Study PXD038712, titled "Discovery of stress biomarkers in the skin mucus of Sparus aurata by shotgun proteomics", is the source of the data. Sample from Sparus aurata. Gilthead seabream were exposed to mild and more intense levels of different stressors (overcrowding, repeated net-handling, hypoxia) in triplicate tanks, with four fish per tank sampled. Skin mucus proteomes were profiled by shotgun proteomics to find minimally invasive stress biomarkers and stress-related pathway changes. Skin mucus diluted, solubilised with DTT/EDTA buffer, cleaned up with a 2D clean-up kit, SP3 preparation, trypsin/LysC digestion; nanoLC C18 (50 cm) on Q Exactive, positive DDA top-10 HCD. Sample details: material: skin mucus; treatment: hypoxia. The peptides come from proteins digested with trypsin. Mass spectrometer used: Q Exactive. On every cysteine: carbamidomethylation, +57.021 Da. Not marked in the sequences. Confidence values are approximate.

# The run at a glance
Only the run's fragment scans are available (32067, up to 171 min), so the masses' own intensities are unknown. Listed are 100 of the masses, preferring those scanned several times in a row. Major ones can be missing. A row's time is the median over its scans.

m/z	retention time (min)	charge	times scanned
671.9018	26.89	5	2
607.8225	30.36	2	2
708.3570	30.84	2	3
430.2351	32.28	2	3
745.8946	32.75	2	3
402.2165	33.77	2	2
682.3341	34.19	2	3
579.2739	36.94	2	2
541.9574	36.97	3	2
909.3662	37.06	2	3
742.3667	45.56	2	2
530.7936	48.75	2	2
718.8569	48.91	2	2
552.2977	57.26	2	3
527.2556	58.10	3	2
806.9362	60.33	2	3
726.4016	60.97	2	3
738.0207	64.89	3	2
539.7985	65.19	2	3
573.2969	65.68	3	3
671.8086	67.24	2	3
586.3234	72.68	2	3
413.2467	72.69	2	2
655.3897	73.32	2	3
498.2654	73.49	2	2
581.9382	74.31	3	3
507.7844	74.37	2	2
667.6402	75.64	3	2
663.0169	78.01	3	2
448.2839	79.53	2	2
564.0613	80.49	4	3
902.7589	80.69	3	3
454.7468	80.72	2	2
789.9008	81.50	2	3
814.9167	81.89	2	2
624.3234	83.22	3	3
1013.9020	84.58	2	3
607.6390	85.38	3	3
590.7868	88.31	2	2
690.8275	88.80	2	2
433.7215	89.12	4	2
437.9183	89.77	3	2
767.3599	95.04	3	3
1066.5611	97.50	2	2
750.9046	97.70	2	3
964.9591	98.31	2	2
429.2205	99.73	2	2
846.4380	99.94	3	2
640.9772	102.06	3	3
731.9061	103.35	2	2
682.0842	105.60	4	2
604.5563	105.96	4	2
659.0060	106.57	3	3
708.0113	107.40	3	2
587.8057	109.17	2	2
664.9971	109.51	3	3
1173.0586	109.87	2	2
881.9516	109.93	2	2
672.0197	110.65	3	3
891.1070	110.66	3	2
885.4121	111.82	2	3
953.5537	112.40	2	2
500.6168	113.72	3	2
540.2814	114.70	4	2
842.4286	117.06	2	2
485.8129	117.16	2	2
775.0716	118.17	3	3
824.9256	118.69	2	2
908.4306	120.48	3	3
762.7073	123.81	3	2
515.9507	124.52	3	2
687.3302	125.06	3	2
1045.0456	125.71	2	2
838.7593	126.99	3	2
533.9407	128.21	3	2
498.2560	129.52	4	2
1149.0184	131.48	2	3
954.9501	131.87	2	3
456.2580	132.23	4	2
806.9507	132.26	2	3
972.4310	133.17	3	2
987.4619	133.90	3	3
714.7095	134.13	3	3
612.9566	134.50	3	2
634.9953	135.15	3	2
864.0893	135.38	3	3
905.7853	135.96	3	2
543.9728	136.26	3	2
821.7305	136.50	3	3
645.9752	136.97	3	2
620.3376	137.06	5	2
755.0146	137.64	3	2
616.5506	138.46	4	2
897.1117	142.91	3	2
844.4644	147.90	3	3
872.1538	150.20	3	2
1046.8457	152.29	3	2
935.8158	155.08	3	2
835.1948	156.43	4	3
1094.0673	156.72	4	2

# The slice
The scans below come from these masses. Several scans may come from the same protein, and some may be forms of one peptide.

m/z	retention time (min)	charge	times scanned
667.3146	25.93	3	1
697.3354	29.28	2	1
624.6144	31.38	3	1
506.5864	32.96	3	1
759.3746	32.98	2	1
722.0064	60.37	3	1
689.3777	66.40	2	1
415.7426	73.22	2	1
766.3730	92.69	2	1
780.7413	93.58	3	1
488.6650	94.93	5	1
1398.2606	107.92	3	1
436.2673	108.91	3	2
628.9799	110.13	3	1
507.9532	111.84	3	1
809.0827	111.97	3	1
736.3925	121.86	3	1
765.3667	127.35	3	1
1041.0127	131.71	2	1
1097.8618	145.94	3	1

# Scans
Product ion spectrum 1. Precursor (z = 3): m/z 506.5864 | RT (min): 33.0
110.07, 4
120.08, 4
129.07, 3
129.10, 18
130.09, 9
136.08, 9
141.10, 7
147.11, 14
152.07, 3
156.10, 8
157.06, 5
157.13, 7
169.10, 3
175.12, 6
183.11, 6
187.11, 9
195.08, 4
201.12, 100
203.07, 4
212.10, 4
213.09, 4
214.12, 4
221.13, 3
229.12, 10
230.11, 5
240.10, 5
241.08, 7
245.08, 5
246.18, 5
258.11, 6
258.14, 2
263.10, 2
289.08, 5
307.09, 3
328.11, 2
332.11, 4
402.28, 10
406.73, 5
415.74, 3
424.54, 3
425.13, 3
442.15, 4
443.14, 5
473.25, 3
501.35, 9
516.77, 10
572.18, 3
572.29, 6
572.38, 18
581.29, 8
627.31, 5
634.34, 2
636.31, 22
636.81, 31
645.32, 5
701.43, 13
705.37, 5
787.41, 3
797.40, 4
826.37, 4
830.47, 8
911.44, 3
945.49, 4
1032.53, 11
Interpreted peaks: 147.11 = y1 +K | 246.18 = y2 +V | 402.28 = y3 +R | 501.35 = y4 +V | 572.38 = y5 +A | 701.43 = y6 +E | 830.47 = y7 +E | 415.74 = y7++ | 945.49 = y8 +D | 473.25 = y8++ | 1032.53 = y9 +S | 516.77 = y9++ | 581.29 = y10++ +E | 645.32 = y11++ +Q | 229.12 = b2 +DI | 129.10 = y1-H2O | 130.09 = y1-NH3 | 406.73 = y7-H2O++ | 572.29 = y10-H2O++ | 636.31 = y11-H2O++ | 636.81 = y11-NH3++ | 201.12 = a2 | 203.07 = int SD | 230.11 = int QE-CO | 240.10 = int QE-H2O | 245.08 = int DE | 258.11 = int QE | 332.11 = int ESD
Candidate sequences:
#1 DIQESDEEAVRVK	99%
Protein: a variant or close relative of Proteasome 26S subunit, non-ATPase 11b (PSMD11, A0A671XNT5)

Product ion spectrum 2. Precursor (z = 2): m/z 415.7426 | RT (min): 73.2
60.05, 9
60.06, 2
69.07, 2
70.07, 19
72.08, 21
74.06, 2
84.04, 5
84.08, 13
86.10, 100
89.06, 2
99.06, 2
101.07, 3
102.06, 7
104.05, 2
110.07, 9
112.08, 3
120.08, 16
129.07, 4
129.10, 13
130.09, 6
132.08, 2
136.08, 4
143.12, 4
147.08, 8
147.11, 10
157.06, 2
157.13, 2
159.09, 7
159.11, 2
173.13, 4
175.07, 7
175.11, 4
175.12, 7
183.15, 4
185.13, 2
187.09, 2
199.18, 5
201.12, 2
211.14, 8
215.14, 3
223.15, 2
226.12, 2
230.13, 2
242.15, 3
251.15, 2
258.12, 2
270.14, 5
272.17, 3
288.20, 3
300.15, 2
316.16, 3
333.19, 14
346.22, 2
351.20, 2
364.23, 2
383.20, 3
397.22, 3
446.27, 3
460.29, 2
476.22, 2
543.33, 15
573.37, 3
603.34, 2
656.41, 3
Interpreted peaks: 147.11 = y1 +K | 333.19 = y2 +W | 446.27 = y3 +L | 543.33 = y4 +P | 272.17 = y4++ | 656.41 = y5 +L | 175.07 = b2 +SS | 129.10 = y1-H2O | 130.09 = y1-NH3 | 316.16 = y2-NH3 | 157.06 = b2-H2O | 270.14 = b3-H2O | 60.05 = a1 | 147.08 = a2 | 173.13 = int SL-CO | 183.15 = int LP-CO | 201.12 = int SL | 211.14 = int LP | 397.22 = int PLW | 70.07 = P immonium | 84.08 = K-NH3 immonium | 86.10 = L/I immonium | 159.09 = W immonium
Candidate sequences:
#1 SSLPLWK	99%
Protein: Inositol polyphosphate-5-phosphatase F (INPP5F, A0A671Y1V9)

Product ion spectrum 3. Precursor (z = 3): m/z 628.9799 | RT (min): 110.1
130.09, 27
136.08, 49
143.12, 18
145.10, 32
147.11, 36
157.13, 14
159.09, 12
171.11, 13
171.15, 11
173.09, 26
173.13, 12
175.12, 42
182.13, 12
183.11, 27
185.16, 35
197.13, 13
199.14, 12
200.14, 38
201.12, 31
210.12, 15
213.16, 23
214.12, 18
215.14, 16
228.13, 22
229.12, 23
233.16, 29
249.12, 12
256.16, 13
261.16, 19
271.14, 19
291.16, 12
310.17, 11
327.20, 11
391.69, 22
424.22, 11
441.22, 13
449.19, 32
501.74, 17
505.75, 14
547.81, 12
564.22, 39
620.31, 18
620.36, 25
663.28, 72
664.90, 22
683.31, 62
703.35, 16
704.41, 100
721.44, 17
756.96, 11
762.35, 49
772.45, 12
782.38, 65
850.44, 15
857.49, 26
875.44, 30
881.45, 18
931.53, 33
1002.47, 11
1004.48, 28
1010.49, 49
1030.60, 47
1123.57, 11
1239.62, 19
Interpreted peaks: 175.12 = y1 +R | 449.19 = y3 +NC | 564.22 = y4 +D | 663.28 = y5 +V | 762.35 = y6 +V | 875.44 = y7 +L | 1004.48 = y8 +E | 683.31 = b6 | 782.38 = b7 +V | 391.69 = b7++ | 881.45 = b8 +V | 441.22 = b8++ | 1010.49 = b9 +E | 505.75 = b9++ | 1123.57 = b10 +L
Candidate sequences:
#1 NRDPAEVVELVVDNCR	99%
Protein: Acidic leucine-rich nuclear phosphoprotein 32 family member (LOC115581770, A0A671V0R0)

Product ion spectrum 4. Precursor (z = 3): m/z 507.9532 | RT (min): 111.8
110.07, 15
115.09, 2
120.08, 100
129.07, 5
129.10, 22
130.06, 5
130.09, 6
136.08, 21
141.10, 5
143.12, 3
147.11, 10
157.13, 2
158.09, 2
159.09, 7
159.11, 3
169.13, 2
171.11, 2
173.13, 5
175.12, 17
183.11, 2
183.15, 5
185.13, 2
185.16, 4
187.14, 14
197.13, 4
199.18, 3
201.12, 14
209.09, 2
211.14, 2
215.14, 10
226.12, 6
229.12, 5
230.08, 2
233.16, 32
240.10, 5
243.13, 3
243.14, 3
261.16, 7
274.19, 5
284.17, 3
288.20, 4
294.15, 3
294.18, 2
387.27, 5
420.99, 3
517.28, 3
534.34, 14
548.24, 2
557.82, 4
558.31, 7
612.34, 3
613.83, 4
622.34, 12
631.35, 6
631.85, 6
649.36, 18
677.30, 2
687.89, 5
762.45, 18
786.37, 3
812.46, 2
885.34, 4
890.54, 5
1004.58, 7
Interpreted peaks: 175.12 = y1 +R | 274.19 = y2 +V | 387.27 = y3 +I | 534.34 = y4 +F | 649.36 = y5 +D | 762.45 = y6 +L | 890.54 = y7 +K | 1004.58 = y8 +N | 631.35 = y10++ +EQ | 687.89 = y11++ +L | 261.16 = b2 +FL | 158.09 = y1-NH3 | 557.82 = y9-H2O++ | 558.31 = y9-NH3++ | 622.34 = y10-H2O++ | 233.16 = a2 | 201.12 = int LD-CO | 215.14 = int LE-CO | 229.12 = int LD | 243.13 = int LE | 243.14 = int NK | 120.08 = F immonium | 631.85 = y10++ M+1
Candidate sequences:
#1 FLEQNKLDFIVR	99%
Protein: Serine/threonine-protein phosphatase (PPP5C, A0A671WSR5)

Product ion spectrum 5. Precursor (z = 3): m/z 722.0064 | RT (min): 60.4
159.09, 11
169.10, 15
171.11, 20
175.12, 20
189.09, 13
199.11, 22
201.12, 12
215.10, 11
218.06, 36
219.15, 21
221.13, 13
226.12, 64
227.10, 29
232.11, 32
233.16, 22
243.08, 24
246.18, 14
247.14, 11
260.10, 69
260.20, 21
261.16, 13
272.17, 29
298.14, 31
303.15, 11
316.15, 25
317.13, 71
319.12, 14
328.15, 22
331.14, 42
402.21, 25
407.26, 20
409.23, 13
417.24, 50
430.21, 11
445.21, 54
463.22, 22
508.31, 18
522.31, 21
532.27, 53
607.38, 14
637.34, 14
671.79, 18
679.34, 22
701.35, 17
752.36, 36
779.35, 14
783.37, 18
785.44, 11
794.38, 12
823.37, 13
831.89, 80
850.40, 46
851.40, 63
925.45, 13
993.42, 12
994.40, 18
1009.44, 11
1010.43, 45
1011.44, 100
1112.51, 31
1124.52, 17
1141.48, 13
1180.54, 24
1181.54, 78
Interpreted peaks: 175.12 = y1 +R | 272.17 = y2 +P | 409.23 = y3 +H | 522.31 = y4 +I | 637.34 = y5 +D | 752.36 = y6 +D | 1112.51 = y9 +TCV | 783.37 = y13++ | 831.89 = y14++ +P
Candidate sequences:
#1 SSPETPPQEVTCVDDIHPR	90%
Protein: Inositol polyphosphate-5-phosphatase F (INPP5F, A0A671Y1V9)

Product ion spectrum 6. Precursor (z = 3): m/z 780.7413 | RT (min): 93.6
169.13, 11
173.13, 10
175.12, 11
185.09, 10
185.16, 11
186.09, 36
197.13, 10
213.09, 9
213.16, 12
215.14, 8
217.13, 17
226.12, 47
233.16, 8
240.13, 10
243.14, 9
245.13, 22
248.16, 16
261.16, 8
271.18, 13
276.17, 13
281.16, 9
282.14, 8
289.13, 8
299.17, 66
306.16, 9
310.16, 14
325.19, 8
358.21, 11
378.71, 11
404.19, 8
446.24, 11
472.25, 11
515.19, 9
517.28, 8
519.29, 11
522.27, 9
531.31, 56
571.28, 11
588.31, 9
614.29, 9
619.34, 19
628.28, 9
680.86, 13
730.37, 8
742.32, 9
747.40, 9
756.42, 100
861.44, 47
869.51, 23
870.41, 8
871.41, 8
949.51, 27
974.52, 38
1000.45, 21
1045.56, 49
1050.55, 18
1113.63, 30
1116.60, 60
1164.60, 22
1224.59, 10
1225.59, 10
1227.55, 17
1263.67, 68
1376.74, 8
Interpreted peaks: 531.31 = y5 | 756.42 = y7 +PQ | 378.71 = y7++ | 869.51 = y8 +L | 1113.63 = y10 +PF | 871.41 = b8 | 1000.45 = b9 +E | 614.29 = b11++ +IN | 226.12 = b3-H2O | 325.19 = int INP | 358.21 = int PFL | 472.25 = int INPF | 515.19 = int PQCE | 628.28 = int PQCEI | 742.32 = int PQCEIN
Candidate sequences:
#1 GSVNKPQCEINPFLPQPSSLK	90%
Protein: TAP binding protein (tapasin), tandem duplicate 1 (tapbp.1, A0A671TGC6)

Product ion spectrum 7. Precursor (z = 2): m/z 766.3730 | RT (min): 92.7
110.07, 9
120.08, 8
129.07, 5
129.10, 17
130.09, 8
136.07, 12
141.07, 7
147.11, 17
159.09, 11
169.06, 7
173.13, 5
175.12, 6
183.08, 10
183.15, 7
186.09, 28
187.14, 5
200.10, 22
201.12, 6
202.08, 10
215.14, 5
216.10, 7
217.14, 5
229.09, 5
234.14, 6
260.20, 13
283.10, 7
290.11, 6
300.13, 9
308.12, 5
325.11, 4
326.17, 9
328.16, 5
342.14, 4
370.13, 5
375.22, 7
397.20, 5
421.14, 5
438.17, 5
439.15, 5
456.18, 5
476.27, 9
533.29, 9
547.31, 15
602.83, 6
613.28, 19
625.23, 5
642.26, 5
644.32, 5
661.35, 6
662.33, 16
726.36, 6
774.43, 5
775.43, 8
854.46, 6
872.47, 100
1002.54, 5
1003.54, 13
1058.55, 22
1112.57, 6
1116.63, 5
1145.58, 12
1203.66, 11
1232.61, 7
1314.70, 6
Interpreted peaks: 147.11 = y1 +K | 260.20 = y2 +L | 375.22 = y3 +D | 476.27 = y4 +T | 547.31 = y5 +A | 662.33 = y6 +D | 872.47 = y8 +PI | 1058.55 = y9 +W | 1145.58 = y10 +S | 1232.61 = y11 +S | 186.09 = b2 +AN | 300.13 = b3 +N | 129.10 = y1-H2O | 130.09 = y1-NH3 | 644.32 = y6-H2O | 854.46 = y8-H2O | 169.06 = b2-NH3 | 283.10 = b3-NH3 | 370.13 = b4-NH3 | 456.18 = b5-H2O | 642.26 = b6-H2O | 202.08 = int NS | 229.09 = int NN | 326.17 = int PID | 613.28 = int PIDATD | 159.09 = W immonium
Candidate sequences:
#1 ANNSSWPIDATDLK	99%
Protein: Enhancer of mRNA-decapping protein 4 (EDC4, A0A671V9L7)
Looks chimeric with: AQQSLDLIQGELSK (2+, m/z 765.41): 200.10 = b2 | 234.14 = y2 | 328.16 = b3 | 533.29 = y5 | 661.35 = y6 | 774.43 = y7 | 1002.54 = y9

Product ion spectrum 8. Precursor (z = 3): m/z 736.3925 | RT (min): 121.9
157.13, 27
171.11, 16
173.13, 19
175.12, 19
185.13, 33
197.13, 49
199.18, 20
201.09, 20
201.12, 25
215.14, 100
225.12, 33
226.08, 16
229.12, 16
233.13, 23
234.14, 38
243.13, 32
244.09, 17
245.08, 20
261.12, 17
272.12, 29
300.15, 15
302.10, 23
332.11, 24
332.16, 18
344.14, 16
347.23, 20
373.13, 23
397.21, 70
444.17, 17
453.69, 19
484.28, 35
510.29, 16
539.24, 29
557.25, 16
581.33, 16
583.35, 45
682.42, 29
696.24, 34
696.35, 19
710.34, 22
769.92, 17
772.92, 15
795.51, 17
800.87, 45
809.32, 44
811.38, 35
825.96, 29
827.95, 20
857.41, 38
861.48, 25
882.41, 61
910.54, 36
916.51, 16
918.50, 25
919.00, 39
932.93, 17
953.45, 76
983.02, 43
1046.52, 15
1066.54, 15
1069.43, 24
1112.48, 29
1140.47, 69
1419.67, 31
Interpreted peaks: 347.23 = y3 +SLK | 484.28 = y4 +H | 583.35 = y5 +V | 682.42 = y6 +V | 795.51 = y7 +L | 910.54 = y8 +D | 825.96 = y14++ | 861.48 = y15++ +A | 918.50 = y16++ +N | 983.02 = y17++ +E | 243.13 = b2 +EL | 557.25 = b5 +ENA | 225.12 = b2-H2O | 539.24 = b5-H2O | 215.14 = a2 | 344.14 = int EVD | 919.00 = y16++ M+1
Candidate sequences:
#1 ELENALERNEVDLVVHSLK	98%
Protein: Porphobilinogen deaminase (HMBS, A0A671UJS0)

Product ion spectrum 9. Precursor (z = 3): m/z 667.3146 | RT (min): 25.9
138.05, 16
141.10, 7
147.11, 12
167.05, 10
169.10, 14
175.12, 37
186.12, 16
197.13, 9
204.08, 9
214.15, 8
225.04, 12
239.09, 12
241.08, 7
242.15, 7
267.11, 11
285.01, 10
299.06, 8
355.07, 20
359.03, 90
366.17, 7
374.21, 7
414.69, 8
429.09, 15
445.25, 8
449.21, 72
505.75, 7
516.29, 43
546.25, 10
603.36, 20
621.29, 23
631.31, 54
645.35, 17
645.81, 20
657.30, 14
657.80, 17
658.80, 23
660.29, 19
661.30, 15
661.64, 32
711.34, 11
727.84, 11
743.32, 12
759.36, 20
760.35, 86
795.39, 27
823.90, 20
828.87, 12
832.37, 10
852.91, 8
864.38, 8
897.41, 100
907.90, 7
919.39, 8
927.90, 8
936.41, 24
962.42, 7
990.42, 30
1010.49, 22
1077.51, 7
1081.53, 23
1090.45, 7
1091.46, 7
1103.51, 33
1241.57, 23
Interpreted peaks: 175.12 = y1 +R | 374.21 = y3 +QA | 445.25 = y4 +A | 516.29 = y5 +A | 631.31 = y6 +D | 760.35 = y7 +E | 897.41 = y8 +H | 449.21 = y8++ | 1010.49 = y9 +I | 505.75 = y9++ | 1081.53 = y10 +A | 1241.57 = y11 +C | 621.29 = y11++ | 727.84 = y13++ +NV | 828.87 = y15++ +SD | 864.38 = y16++ +A | 907.90 = y17++ +S | 936.41 = y18++ +G | 186.12 = b2 +KG | 546.25 = b6 | 660.29 = b7 +N | 759.36 = b8 +V | 919.39 = b9 +C | 990.42 = b10 +A | 1103.51 = b11 +I | 743.32 = y7-NH3 | 927.90 = y18-NH3++ | 169.10 = b2-NH3 | 661.30 = precursor-H2O+++ | 661.64 = precursor-NH3+++ | 267.11 = int HE
Candidate sequences:
#1 KGSASDNVCAIHEDAAQAR	99%
Protein: Cystatin-C-like (LOC115596309, A0A671YRD3)

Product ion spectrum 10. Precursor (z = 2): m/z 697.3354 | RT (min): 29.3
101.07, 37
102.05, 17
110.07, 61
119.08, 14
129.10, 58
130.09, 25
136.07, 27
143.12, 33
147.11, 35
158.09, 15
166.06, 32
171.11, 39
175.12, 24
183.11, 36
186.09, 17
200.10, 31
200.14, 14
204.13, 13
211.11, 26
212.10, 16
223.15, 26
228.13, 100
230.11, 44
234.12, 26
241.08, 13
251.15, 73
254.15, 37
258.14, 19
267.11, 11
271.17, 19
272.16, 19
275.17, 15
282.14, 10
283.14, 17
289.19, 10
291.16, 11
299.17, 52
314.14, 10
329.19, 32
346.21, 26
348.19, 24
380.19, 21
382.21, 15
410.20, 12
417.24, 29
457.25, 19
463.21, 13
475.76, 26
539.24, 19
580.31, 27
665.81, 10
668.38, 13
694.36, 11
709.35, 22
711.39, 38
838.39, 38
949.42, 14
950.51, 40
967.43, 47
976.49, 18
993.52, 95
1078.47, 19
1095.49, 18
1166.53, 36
Interpreted peaks: 147.11 = y1 +K | 275.17 = y2 +Q | 346.21 = y3 +A | 417.24 = y4 +A | 580.31 = y5 +Y | 709.35 = y6 +E | 838.39 = y7 +E | 967.43 = y8 +E | 1095.49 = y9 +Q | 1166.53 = y10 +A | 228.13 = b2 +LN | 299.17 = b3 +A | 129.10 = y1-H2O | 130.09 = y1-NH3 | 258.14 = y2-NH3 | 949.42 = y8-H2O | 1078.47 = y9-NH3 | 211.11 = b2-NH3 | 282.14 = b3-NH3 | 410.20 = b4-NH3 | 539.24 = b5-NH3 | 200.14 = a2 | 271.17 = a3 | 314.14 = int NAQ | 101.07 = Q immonium | 102.05 = E immonium | 136.07 = Y immonium
Candidate sequences:
#1 LNAQEEEYAAQK	99%
Protein: Rho-associated protein kinase (ROCK1, A0A671XTD3)

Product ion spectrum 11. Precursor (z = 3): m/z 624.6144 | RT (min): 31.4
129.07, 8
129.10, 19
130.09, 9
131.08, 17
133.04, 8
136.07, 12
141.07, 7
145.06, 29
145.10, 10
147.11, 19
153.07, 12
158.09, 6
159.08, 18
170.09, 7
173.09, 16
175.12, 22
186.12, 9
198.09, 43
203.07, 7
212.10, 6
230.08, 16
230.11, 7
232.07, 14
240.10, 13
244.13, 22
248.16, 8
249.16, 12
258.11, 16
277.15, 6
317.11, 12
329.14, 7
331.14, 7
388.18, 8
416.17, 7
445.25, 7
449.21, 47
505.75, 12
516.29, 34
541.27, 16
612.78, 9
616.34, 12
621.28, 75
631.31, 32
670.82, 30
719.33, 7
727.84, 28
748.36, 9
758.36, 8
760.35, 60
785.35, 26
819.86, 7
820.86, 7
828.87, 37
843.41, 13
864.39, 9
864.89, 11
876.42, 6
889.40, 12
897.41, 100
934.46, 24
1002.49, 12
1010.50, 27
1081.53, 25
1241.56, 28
Against scan 9, this peptide measures about 128.10 Da lighter. Shared peaks include scan 9's y9, y9++, y10, y11, y11++, y13++, y15++ and y16++.
Interpreted peaks: 175.12 = y1 +R | 445.25 = y4 +AQA | 516.29 = y5 +A | 631.31 = y6 +D | 760.35 = y7 +E | 897.41 = y8 +H | 449.21 = y8++ | 1010.50 = y9 +I | 505.75 = y9++ | 1081.53 = y10 +A | 541.27 = y10++ | 1241.56 = y11 +C | 621.28 = y11++ | 670.82 = y12++ +V | 727.84 = y13++ +N | 785.35 = y14++ +D | 828.87 = y15++ +S | 864.39 = y16++ +A | 145.06 = b2 +GS | 158.09 = y1-NH3 | 612.78 = y11-NH3++ | 719.33 = y13-NH3++ | 819.86 = y15-H2O++ | 198.09 = b3-H2O | 131.08 = int SA-CO | 141.07 = int SA-H2O | 159.08 = int SA | 203.07 = int SD | 230.08 = int DN | 232.07 = int CA | 258.11 = int DAA | 317.11 = int SDN | 329.14 = int DNV | 331.14 = int VCA | 416.17 = int SDNV | 133.04 = C(cam) immonium | 864.89 = y16++ M+1
Candidate sequences:
#1 GSASDNVCAIHEDAAQAR	99%
Protein: Cystatin-C-like (LOC115596309, A0A671YRD3)

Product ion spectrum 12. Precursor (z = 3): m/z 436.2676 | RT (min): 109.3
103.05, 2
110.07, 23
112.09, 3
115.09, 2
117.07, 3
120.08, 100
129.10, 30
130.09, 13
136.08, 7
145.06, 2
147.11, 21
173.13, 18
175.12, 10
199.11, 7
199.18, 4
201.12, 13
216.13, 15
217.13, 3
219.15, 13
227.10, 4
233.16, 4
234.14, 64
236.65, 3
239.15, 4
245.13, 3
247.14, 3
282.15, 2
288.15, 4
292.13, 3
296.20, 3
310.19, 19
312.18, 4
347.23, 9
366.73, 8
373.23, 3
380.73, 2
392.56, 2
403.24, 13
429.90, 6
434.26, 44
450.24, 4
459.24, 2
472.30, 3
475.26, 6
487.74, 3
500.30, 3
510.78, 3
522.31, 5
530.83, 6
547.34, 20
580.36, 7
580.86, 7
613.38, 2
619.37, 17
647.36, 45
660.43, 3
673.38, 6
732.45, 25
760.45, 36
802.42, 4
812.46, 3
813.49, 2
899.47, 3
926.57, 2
Interpreted peaks: 147.11 = y1 +K | 234.14 = y2 +S | 347.23 = y3 +I | 434.26 = y4 +S | 547.34 = y5 +I | 660.43 = y6 +L | 530.83 = y9++ +RPF | 580.36 = y10++ +V | 247.14 = b2 +FV | 403.24 = b3 +R | 500.30 = b4 +P | 647.36 = b5 +F | 760.45 = b6 +L | 380.73 = b6++ | 129.10 = y1-H2O | 130.09 = y1-NH3 | 216.13 = y2-H2O | 522.31 = y9-NH3++ | 219.15 = a2 | 472.30 = a4 | 619.37 = a5 | 732.45 = a6 | 173.13 = int IS-CO | 201.12 = int IS | 217.13 = int PF-CO | 245.13 = int PF | 288.15 = int SIS | 112.09 = R-NH3 immonium | 120.08 = F immonium | 580.86 = y10++ M+1
Candidate sequences:
#1 FVRPFLISISK	99%
Protein: Proteasome 26S subunit, non-ATPase 11b (PSMD11, A0A671XNT5)

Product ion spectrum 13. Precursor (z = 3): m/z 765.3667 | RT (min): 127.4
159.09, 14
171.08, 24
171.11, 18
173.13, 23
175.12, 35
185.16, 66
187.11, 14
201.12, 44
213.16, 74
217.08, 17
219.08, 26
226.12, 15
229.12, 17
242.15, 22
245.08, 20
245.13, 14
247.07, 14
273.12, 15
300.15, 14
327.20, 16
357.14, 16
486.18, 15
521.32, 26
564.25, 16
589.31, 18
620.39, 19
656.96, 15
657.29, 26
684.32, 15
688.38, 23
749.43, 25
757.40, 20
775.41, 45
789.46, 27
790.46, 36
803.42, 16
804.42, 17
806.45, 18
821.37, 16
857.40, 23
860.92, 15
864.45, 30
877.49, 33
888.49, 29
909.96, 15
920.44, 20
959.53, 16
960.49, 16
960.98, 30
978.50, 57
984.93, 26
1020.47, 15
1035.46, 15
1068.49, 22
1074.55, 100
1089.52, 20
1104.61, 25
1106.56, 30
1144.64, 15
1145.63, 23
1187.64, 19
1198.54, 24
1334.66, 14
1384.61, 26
Interpreted peaks: 684.32 = y6 | 821.37 = y7 +H | 920.44 = y8 +V | 1035.46 = y9 +D | 1198.54 = y10 +Y | 1384.61 = y11 +W | 984.93 = y17++ | 656.96 = y17+++ | 213.16 = b2 +VL | 185.16 = a2 | 357.14 = int PGSD | 486.18 = int PGSDE | 564.25 = int VWYD | 159.09 = W immonium | 657.29 = y17+++ M+1
Candidate sequences:
#1 VLLPGSDEVWYDVHSAESYK	90%
Protein: Glucosidase alpha, neutral C (GANC, A0A671XBX8)

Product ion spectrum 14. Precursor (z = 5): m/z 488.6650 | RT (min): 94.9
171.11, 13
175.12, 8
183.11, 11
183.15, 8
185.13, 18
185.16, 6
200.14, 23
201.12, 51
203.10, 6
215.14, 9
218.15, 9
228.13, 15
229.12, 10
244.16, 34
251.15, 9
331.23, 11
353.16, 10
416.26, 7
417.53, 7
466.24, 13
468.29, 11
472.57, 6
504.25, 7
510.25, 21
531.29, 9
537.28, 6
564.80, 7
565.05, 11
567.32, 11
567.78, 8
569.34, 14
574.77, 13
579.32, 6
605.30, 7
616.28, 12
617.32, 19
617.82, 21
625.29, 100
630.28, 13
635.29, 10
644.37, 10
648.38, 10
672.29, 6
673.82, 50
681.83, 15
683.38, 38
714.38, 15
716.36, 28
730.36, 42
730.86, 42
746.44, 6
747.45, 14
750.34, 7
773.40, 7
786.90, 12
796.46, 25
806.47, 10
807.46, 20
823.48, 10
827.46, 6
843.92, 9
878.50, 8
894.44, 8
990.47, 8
Interpreted peaks: 218.15 = y2 +AK | 331.23 = y3 +L | 468.29 = y4 +H | 569.34 = y5 +T | 683.38 = y6 +N | 796.46 = y7 +I | 185.13 = b2 +AL | 200.14 = y2-H2O | 201.12 = y2-NH3 | 353.16 = int NTH | 466.24 = int INTH
Candidate sequences:
#1 ALTEYRAELRDDPIINTHLAK	90%
Protein: Proteasome 26S subunit, non-ATPase 11b (PSMD11, A0A671XNT5)

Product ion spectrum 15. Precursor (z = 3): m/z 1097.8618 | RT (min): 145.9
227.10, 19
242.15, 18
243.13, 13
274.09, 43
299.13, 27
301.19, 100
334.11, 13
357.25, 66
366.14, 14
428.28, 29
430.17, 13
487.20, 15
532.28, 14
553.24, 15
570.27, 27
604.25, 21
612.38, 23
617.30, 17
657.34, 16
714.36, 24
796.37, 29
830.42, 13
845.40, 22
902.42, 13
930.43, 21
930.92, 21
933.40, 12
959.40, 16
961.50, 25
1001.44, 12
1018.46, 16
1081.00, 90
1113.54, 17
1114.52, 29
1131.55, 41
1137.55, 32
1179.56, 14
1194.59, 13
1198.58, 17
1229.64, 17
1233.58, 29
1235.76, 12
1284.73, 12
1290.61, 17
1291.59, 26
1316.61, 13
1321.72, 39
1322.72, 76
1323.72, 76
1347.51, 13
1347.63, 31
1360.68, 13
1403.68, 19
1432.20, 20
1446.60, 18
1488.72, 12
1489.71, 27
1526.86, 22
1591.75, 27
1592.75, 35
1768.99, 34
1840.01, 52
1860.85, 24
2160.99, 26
Interpreted peaks: 301.19 = y3 +PGK | 657.34 = y6 +PMQ | 714.36 = y7 +G | 845.40 = y8 +M | 1233.58 = y12 | 617.30 = y12++ | 1290.61 = y13 +G | 1347.63 = y14 +G | 1591.75 = y16 +PF | 796.37 = y16++ | 930.43 = y19++ +GPN | 2160.99 = y22 +PGF | 1081.00 = y22++ | 1137.55 = y23++ +L | 299.13 = b3 +SPN | 430.17 = b4 +M | 487.20 = b5 +G | 1018.46 = b10 | 1131.55 = b11 +L | 1489.71 = b15 | 1001.44 = b10-NH3 | 1113.54 = b11-H2O | 1114.52 = b11-NH3 | 532.28 = int PSSFI | 570.27 = int PGFGPN | 1592.75 = y16 M+1
Candidate sequences:
#1 SPNMGPSSFILPGFGPNPFGGPPGHMGPMQPGK	90%
Protein: Family with sequence similarity 120 member C (FAM120C, A0A671VDP7)

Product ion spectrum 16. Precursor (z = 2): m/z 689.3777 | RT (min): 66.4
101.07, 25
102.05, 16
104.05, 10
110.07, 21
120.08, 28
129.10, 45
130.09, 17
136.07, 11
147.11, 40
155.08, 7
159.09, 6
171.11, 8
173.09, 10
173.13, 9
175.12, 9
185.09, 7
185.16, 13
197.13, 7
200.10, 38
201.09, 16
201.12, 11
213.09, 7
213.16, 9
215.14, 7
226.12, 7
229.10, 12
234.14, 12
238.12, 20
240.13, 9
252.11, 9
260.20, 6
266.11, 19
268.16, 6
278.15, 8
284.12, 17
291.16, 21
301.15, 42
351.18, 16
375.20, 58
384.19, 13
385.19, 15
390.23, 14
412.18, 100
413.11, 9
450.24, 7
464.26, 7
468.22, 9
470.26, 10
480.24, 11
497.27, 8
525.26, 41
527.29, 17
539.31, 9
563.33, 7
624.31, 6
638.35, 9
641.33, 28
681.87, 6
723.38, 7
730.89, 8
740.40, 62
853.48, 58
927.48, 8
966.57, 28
Interpreted peaks: 147.11 = y1 +K | 234.14 = y2 +S | 291.16 = y3 +G | 390.23 = y4 +V | 527.29 = y5 +H | 641.33 = y6 +N | 740.40 = y7 +V | 853.48 = y8 +I | 966.57 = y9 +L | 213.09 = b2 +(pyro)-QT | 284.12 = b3 +A | 412.18 = b4 +Q | 525.26 = b5 +L | 638.35 = b6 +I | 129.10 = y1-H2O | 130.09 = y1-NH3 | 624.31 = y6-NH3 | 723.38 = y7-NH3 | 539.31 = y10-NH3++ | 266.11 = b3-H2O | 185.09 = a2 | 384.19 = a4 | 497.27 = a5 | 155.08 = int TA-H2O | 173.09 = int TA | 185.16 = int IV-CO | 200.10 = int AQ | 213.16 = int IV | 252.11 = int NH | 301.15 = int TAQ | 351.18 = int VNH | 450.24 = int VNHV | 464.26 = int IVNH | 101.07 = Q immonium | 110.07 = H immonium
Candidate sequences:
#1 (pyro)-QTAQLIVNHVGSK	99%
Protein: Family with sequence similarity 120 member C (FAM120C, A0A671VDP7)

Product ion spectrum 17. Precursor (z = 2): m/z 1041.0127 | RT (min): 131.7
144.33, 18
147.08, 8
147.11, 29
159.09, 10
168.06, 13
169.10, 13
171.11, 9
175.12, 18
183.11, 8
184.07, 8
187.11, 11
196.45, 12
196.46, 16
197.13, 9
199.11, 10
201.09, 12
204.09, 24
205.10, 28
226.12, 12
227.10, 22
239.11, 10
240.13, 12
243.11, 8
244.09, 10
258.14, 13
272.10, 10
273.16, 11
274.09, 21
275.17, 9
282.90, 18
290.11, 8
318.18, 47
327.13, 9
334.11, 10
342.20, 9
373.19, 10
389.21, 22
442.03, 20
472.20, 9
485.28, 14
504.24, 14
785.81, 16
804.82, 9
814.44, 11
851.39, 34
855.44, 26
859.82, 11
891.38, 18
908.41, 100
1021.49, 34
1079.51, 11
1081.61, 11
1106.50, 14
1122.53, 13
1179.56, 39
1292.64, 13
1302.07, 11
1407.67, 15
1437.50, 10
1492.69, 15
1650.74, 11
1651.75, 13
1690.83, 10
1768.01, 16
Interpreted peaks: 147.11 = y1 +K | 275.17 = y2 +Q | 389.21 = y3 +N | 504.24 = y4 +D | 851.39 = y7 +PSY | 908.41 = y8 +G | 1021.49 = y9 +I | 1122.53 = y10 +T | 1179.56 = y11 +G | 1292.64 = y12 +L | 1407.67 = y13 +D | 1650.74 = y15 +DQ | 205.10 = b2 +FG | 318.18 = b3 +L | 258.14 = y2-NH3 | 891.38 = y8-NH3 | 171.11 = int GL | 243.11 = int NQ | 244.09 = int DQ | 342.20 = int LLD | 472.20 = int LDQD | 1651.75 = y15 M+1
Candidate sequences:
#1 FGLLDQDLGTIGPSYDNQK	99%
Protein: Set1/Ash2 histone methyltransferase complex subunit ASH2 (ASH2L, A0A671YJ81)

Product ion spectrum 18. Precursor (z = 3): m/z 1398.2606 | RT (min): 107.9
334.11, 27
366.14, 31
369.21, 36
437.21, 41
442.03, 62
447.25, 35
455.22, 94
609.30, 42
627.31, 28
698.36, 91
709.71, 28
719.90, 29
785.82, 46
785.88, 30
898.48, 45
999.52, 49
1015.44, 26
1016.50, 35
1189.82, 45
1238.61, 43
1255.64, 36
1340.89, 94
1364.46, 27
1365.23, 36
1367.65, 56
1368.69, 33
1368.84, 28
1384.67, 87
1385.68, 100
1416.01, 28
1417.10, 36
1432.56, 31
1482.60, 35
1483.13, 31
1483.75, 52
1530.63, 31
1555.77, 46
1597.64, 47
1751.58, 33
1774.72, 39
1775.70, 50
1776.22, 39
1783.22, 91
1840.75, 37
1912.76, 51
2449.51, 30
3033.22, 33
Interpreted peaks: 1417.10 = y28++ | 1776.22 = b35++ | 1015.44 = y20-H2O++
Candidate sequences:
#1 SYHLTQNDSQDAGADQSDPDDEVASLASSSGNCGARSSHR	60%
Protein: Enhancer of mRNA-decapping protein 4 (EDC4, A0A671V9L7), if the peptide is right

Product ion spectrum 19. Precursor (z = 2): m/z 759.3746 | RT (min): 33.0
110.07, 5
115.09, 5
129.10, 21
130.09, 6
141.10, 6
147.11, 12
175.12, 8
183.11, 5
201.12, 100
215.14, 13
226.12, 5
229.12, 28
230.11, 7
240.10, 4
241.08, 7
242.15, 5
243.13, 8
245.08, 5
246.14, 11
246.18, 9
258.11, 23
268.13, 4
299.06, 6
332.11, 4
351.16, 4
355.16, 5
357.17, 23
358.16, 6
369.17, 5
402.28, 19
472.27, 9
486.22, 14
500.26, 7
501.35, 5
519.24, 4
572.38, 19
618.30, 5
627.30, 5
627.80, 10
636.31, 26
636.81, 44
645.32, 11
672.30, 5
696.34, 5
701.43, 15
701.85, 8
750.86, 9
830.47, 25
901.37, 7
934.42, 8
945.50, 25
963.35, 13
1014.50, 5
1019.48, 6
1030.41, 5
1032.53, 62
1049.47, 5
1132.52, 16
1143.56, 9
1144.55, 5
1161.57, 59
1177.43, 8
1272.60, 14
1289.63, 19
The same neutral mass as scan 1, at another charge and at about the same time. Shared peaks include scan 1's y3, y4, y5, y6, y7, y8, y9 and y11++.
Interpreted peaks: 147.11 = y1 +K | 246.18 = y2 +V | 402.28 = y3 +R | 501.35 = y4 +V | 572.38 = y5 +A | 701.43 = y6 +E | 830.47 = y7 +E | 945.50 = y8 +D | 1032.53 = y9 +S | 1161.57 = y10 +E | 1289.63 = y11 +Q | 645.32 = y11++ | 701.85 = y12++ +I | 229.12 = b2 +DI | 357.17 = b3 +Q | 486.22 = b4 +E | 129.10 = y1-H2O | 130.09 = y1-NH3 | 1143.56 = y10-H2O | 1144.55 = y10-NH3 | 1272.60 = y11-NH3 | 636.31 = y11-H2O++ | 636.81 = y11-NH3++ | 201.12 = a2 | 750.86 = precursor-NH3++ | 230.11 = int QE-CO | 240.10 = int QE-H2O | 242.15 = int IQ | 245.08 = int DE | 258.11 = int QE | 332.11 = int ESD
Candidate sequences:
#1 DIQESDEEAVRVK	99%
Protein: a variant or close relative of Proteasome 26S subunit, non-ATPase 11b (PSMD11, A0A671XNT5)

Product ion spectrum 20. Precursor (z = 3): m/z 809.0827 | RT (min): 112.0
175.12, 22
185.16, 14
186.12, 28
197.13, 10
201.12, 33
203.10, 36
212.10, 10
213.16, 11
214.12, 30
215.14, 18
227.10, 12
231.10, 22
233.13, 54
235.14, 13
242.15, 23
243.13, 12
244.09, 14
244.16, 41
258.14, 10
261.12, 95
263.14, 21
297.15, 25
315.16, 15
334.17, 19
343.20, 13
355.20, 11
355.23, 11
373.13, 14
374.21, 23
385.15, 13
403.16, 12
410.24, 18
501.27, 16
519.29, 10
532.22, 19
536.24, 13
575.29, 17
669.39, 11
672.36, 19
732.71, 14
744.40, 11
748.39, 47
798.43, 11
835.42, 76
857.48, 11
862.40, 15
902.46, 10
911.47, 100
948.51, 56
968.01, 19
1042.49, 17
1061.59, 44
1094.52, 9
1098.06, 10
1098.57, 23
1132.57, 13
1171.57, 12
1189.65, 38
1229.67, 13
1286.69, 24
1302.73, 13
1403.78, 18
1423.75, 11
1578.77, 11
Interpreted peaks: 244.16 = y2 +PK | 1229.67 = y10 | 1286.69 = y11 +G | 1423.75 = y12 +H | 798.43 = y14++ +TA | 911.47 = y16++ +PE | 968.01 = y17++ +I | 1098.06 = y19++ +PY | 231.10 = b2 +TE | 355.20 = y3-H2O | 902.46 = y16-H2O++ | 203.10 = a2 | 355.23 = int IQI | 374.21 = int PYI | 536.24 = int PETAH | 1098.57 = y19++ M+1
Candidate sequences:
#1 TEPYIPETAHGPYIQIIEEPK	90%
Protein: Nuclear factor of kappa light polypeptide gene enhancer in B-cells 2 (p49/p100) (nfkb2, A0A671Y4H0)

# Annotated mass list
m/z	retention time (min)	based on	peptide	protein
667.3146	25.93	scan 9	KGSASDNVCAIHEDAAQAR	Cystatin-C-like (A0A671YRD3)
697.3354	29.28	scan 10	LNAQEEEYAAQK	ROCK1
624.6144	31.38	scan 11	GSASDNVCAIHEDAAQAR	Cystatin-C-like (A0A671YRD3)
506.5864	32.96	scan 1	DIQESDEEAVRVK	a variant or close relative of PSMD11
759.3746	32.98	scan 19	DIQESDEEAVRVK	a variant or close relative of PSMD11
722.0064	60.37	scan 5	SSPETPPQEVTCVDDIHPR	INPP5F
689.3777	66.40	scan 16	(pyro)-QTAQLIVNHVGSK	FAM120C
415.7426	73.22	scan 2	SSLPLWK	INPP5F
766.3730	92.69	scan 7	ANNSSWPIDATDLK	EDC4
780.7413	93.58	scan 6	GSVNKPQCEINPFLPQPSSLK	tapbp.1
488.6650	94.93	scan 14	ALTEYRAELRDDPIINTHLAK	PSMD11
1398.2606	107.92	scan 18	SYHLTQNDSQDAGADQSDPDDEVASLASSSGNCGARSSHR (uncertain)	EDC4, if the peptide is right
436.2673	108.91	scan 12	FVRPFLISISK	PSMD11
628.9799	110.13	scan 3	NRDPAEVVELVVDNCR	Acidic leucine-rich nuclear phosphoprotein 32 family member (A0A671V0R0)
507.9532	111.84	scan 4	FLEQNKLDFIVR	PPP5C
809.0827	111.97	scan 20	TEPYIPETAHGPYIQIIEEPK	nfkb2
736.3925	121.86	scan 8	ELENALERNEVDLVVHSLK	HMBS
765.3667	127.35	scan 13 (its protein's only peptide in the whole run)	VLLPGSDEVWYDVHSAESYK	GANC (rests on one peptide)
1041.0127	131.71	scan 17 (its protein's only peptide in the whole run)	FGLLDQDLGTIGPSYDNQK	ASH2L (rests on one peptide)
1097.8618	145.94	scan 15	SPNMGPSSFILPGFGPNPFGGPPGHMGPMQPGK	FAM120C

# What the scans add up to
- Scans 1, 12, 14 and 19: 3 peptides of Proteasome 26S subunit, non-ATPase 11b (PSMD11, A0A671XNT5) or of its close relatives.
- Scans 2 and 5: 2 peptides of Inositol polyphosphate-5-phosphatase F (INPP5F, A0A671Y1V9). These scans cover residues 215-221 and 275-293 of its 1154 residues.
- Scans 9 and 11: 2 peptides of Cystatin-C-like (LOC115596309, A0A671YRD3). These scans cover residues 86-104 of its 129 residues.
- Scans 15 and 16: 2 peptides of Family with sequence similarity 120 member C (FAM120C, A0A671VDP7). These scans cover residues 131-143 and 350-382 of its 1039 residues.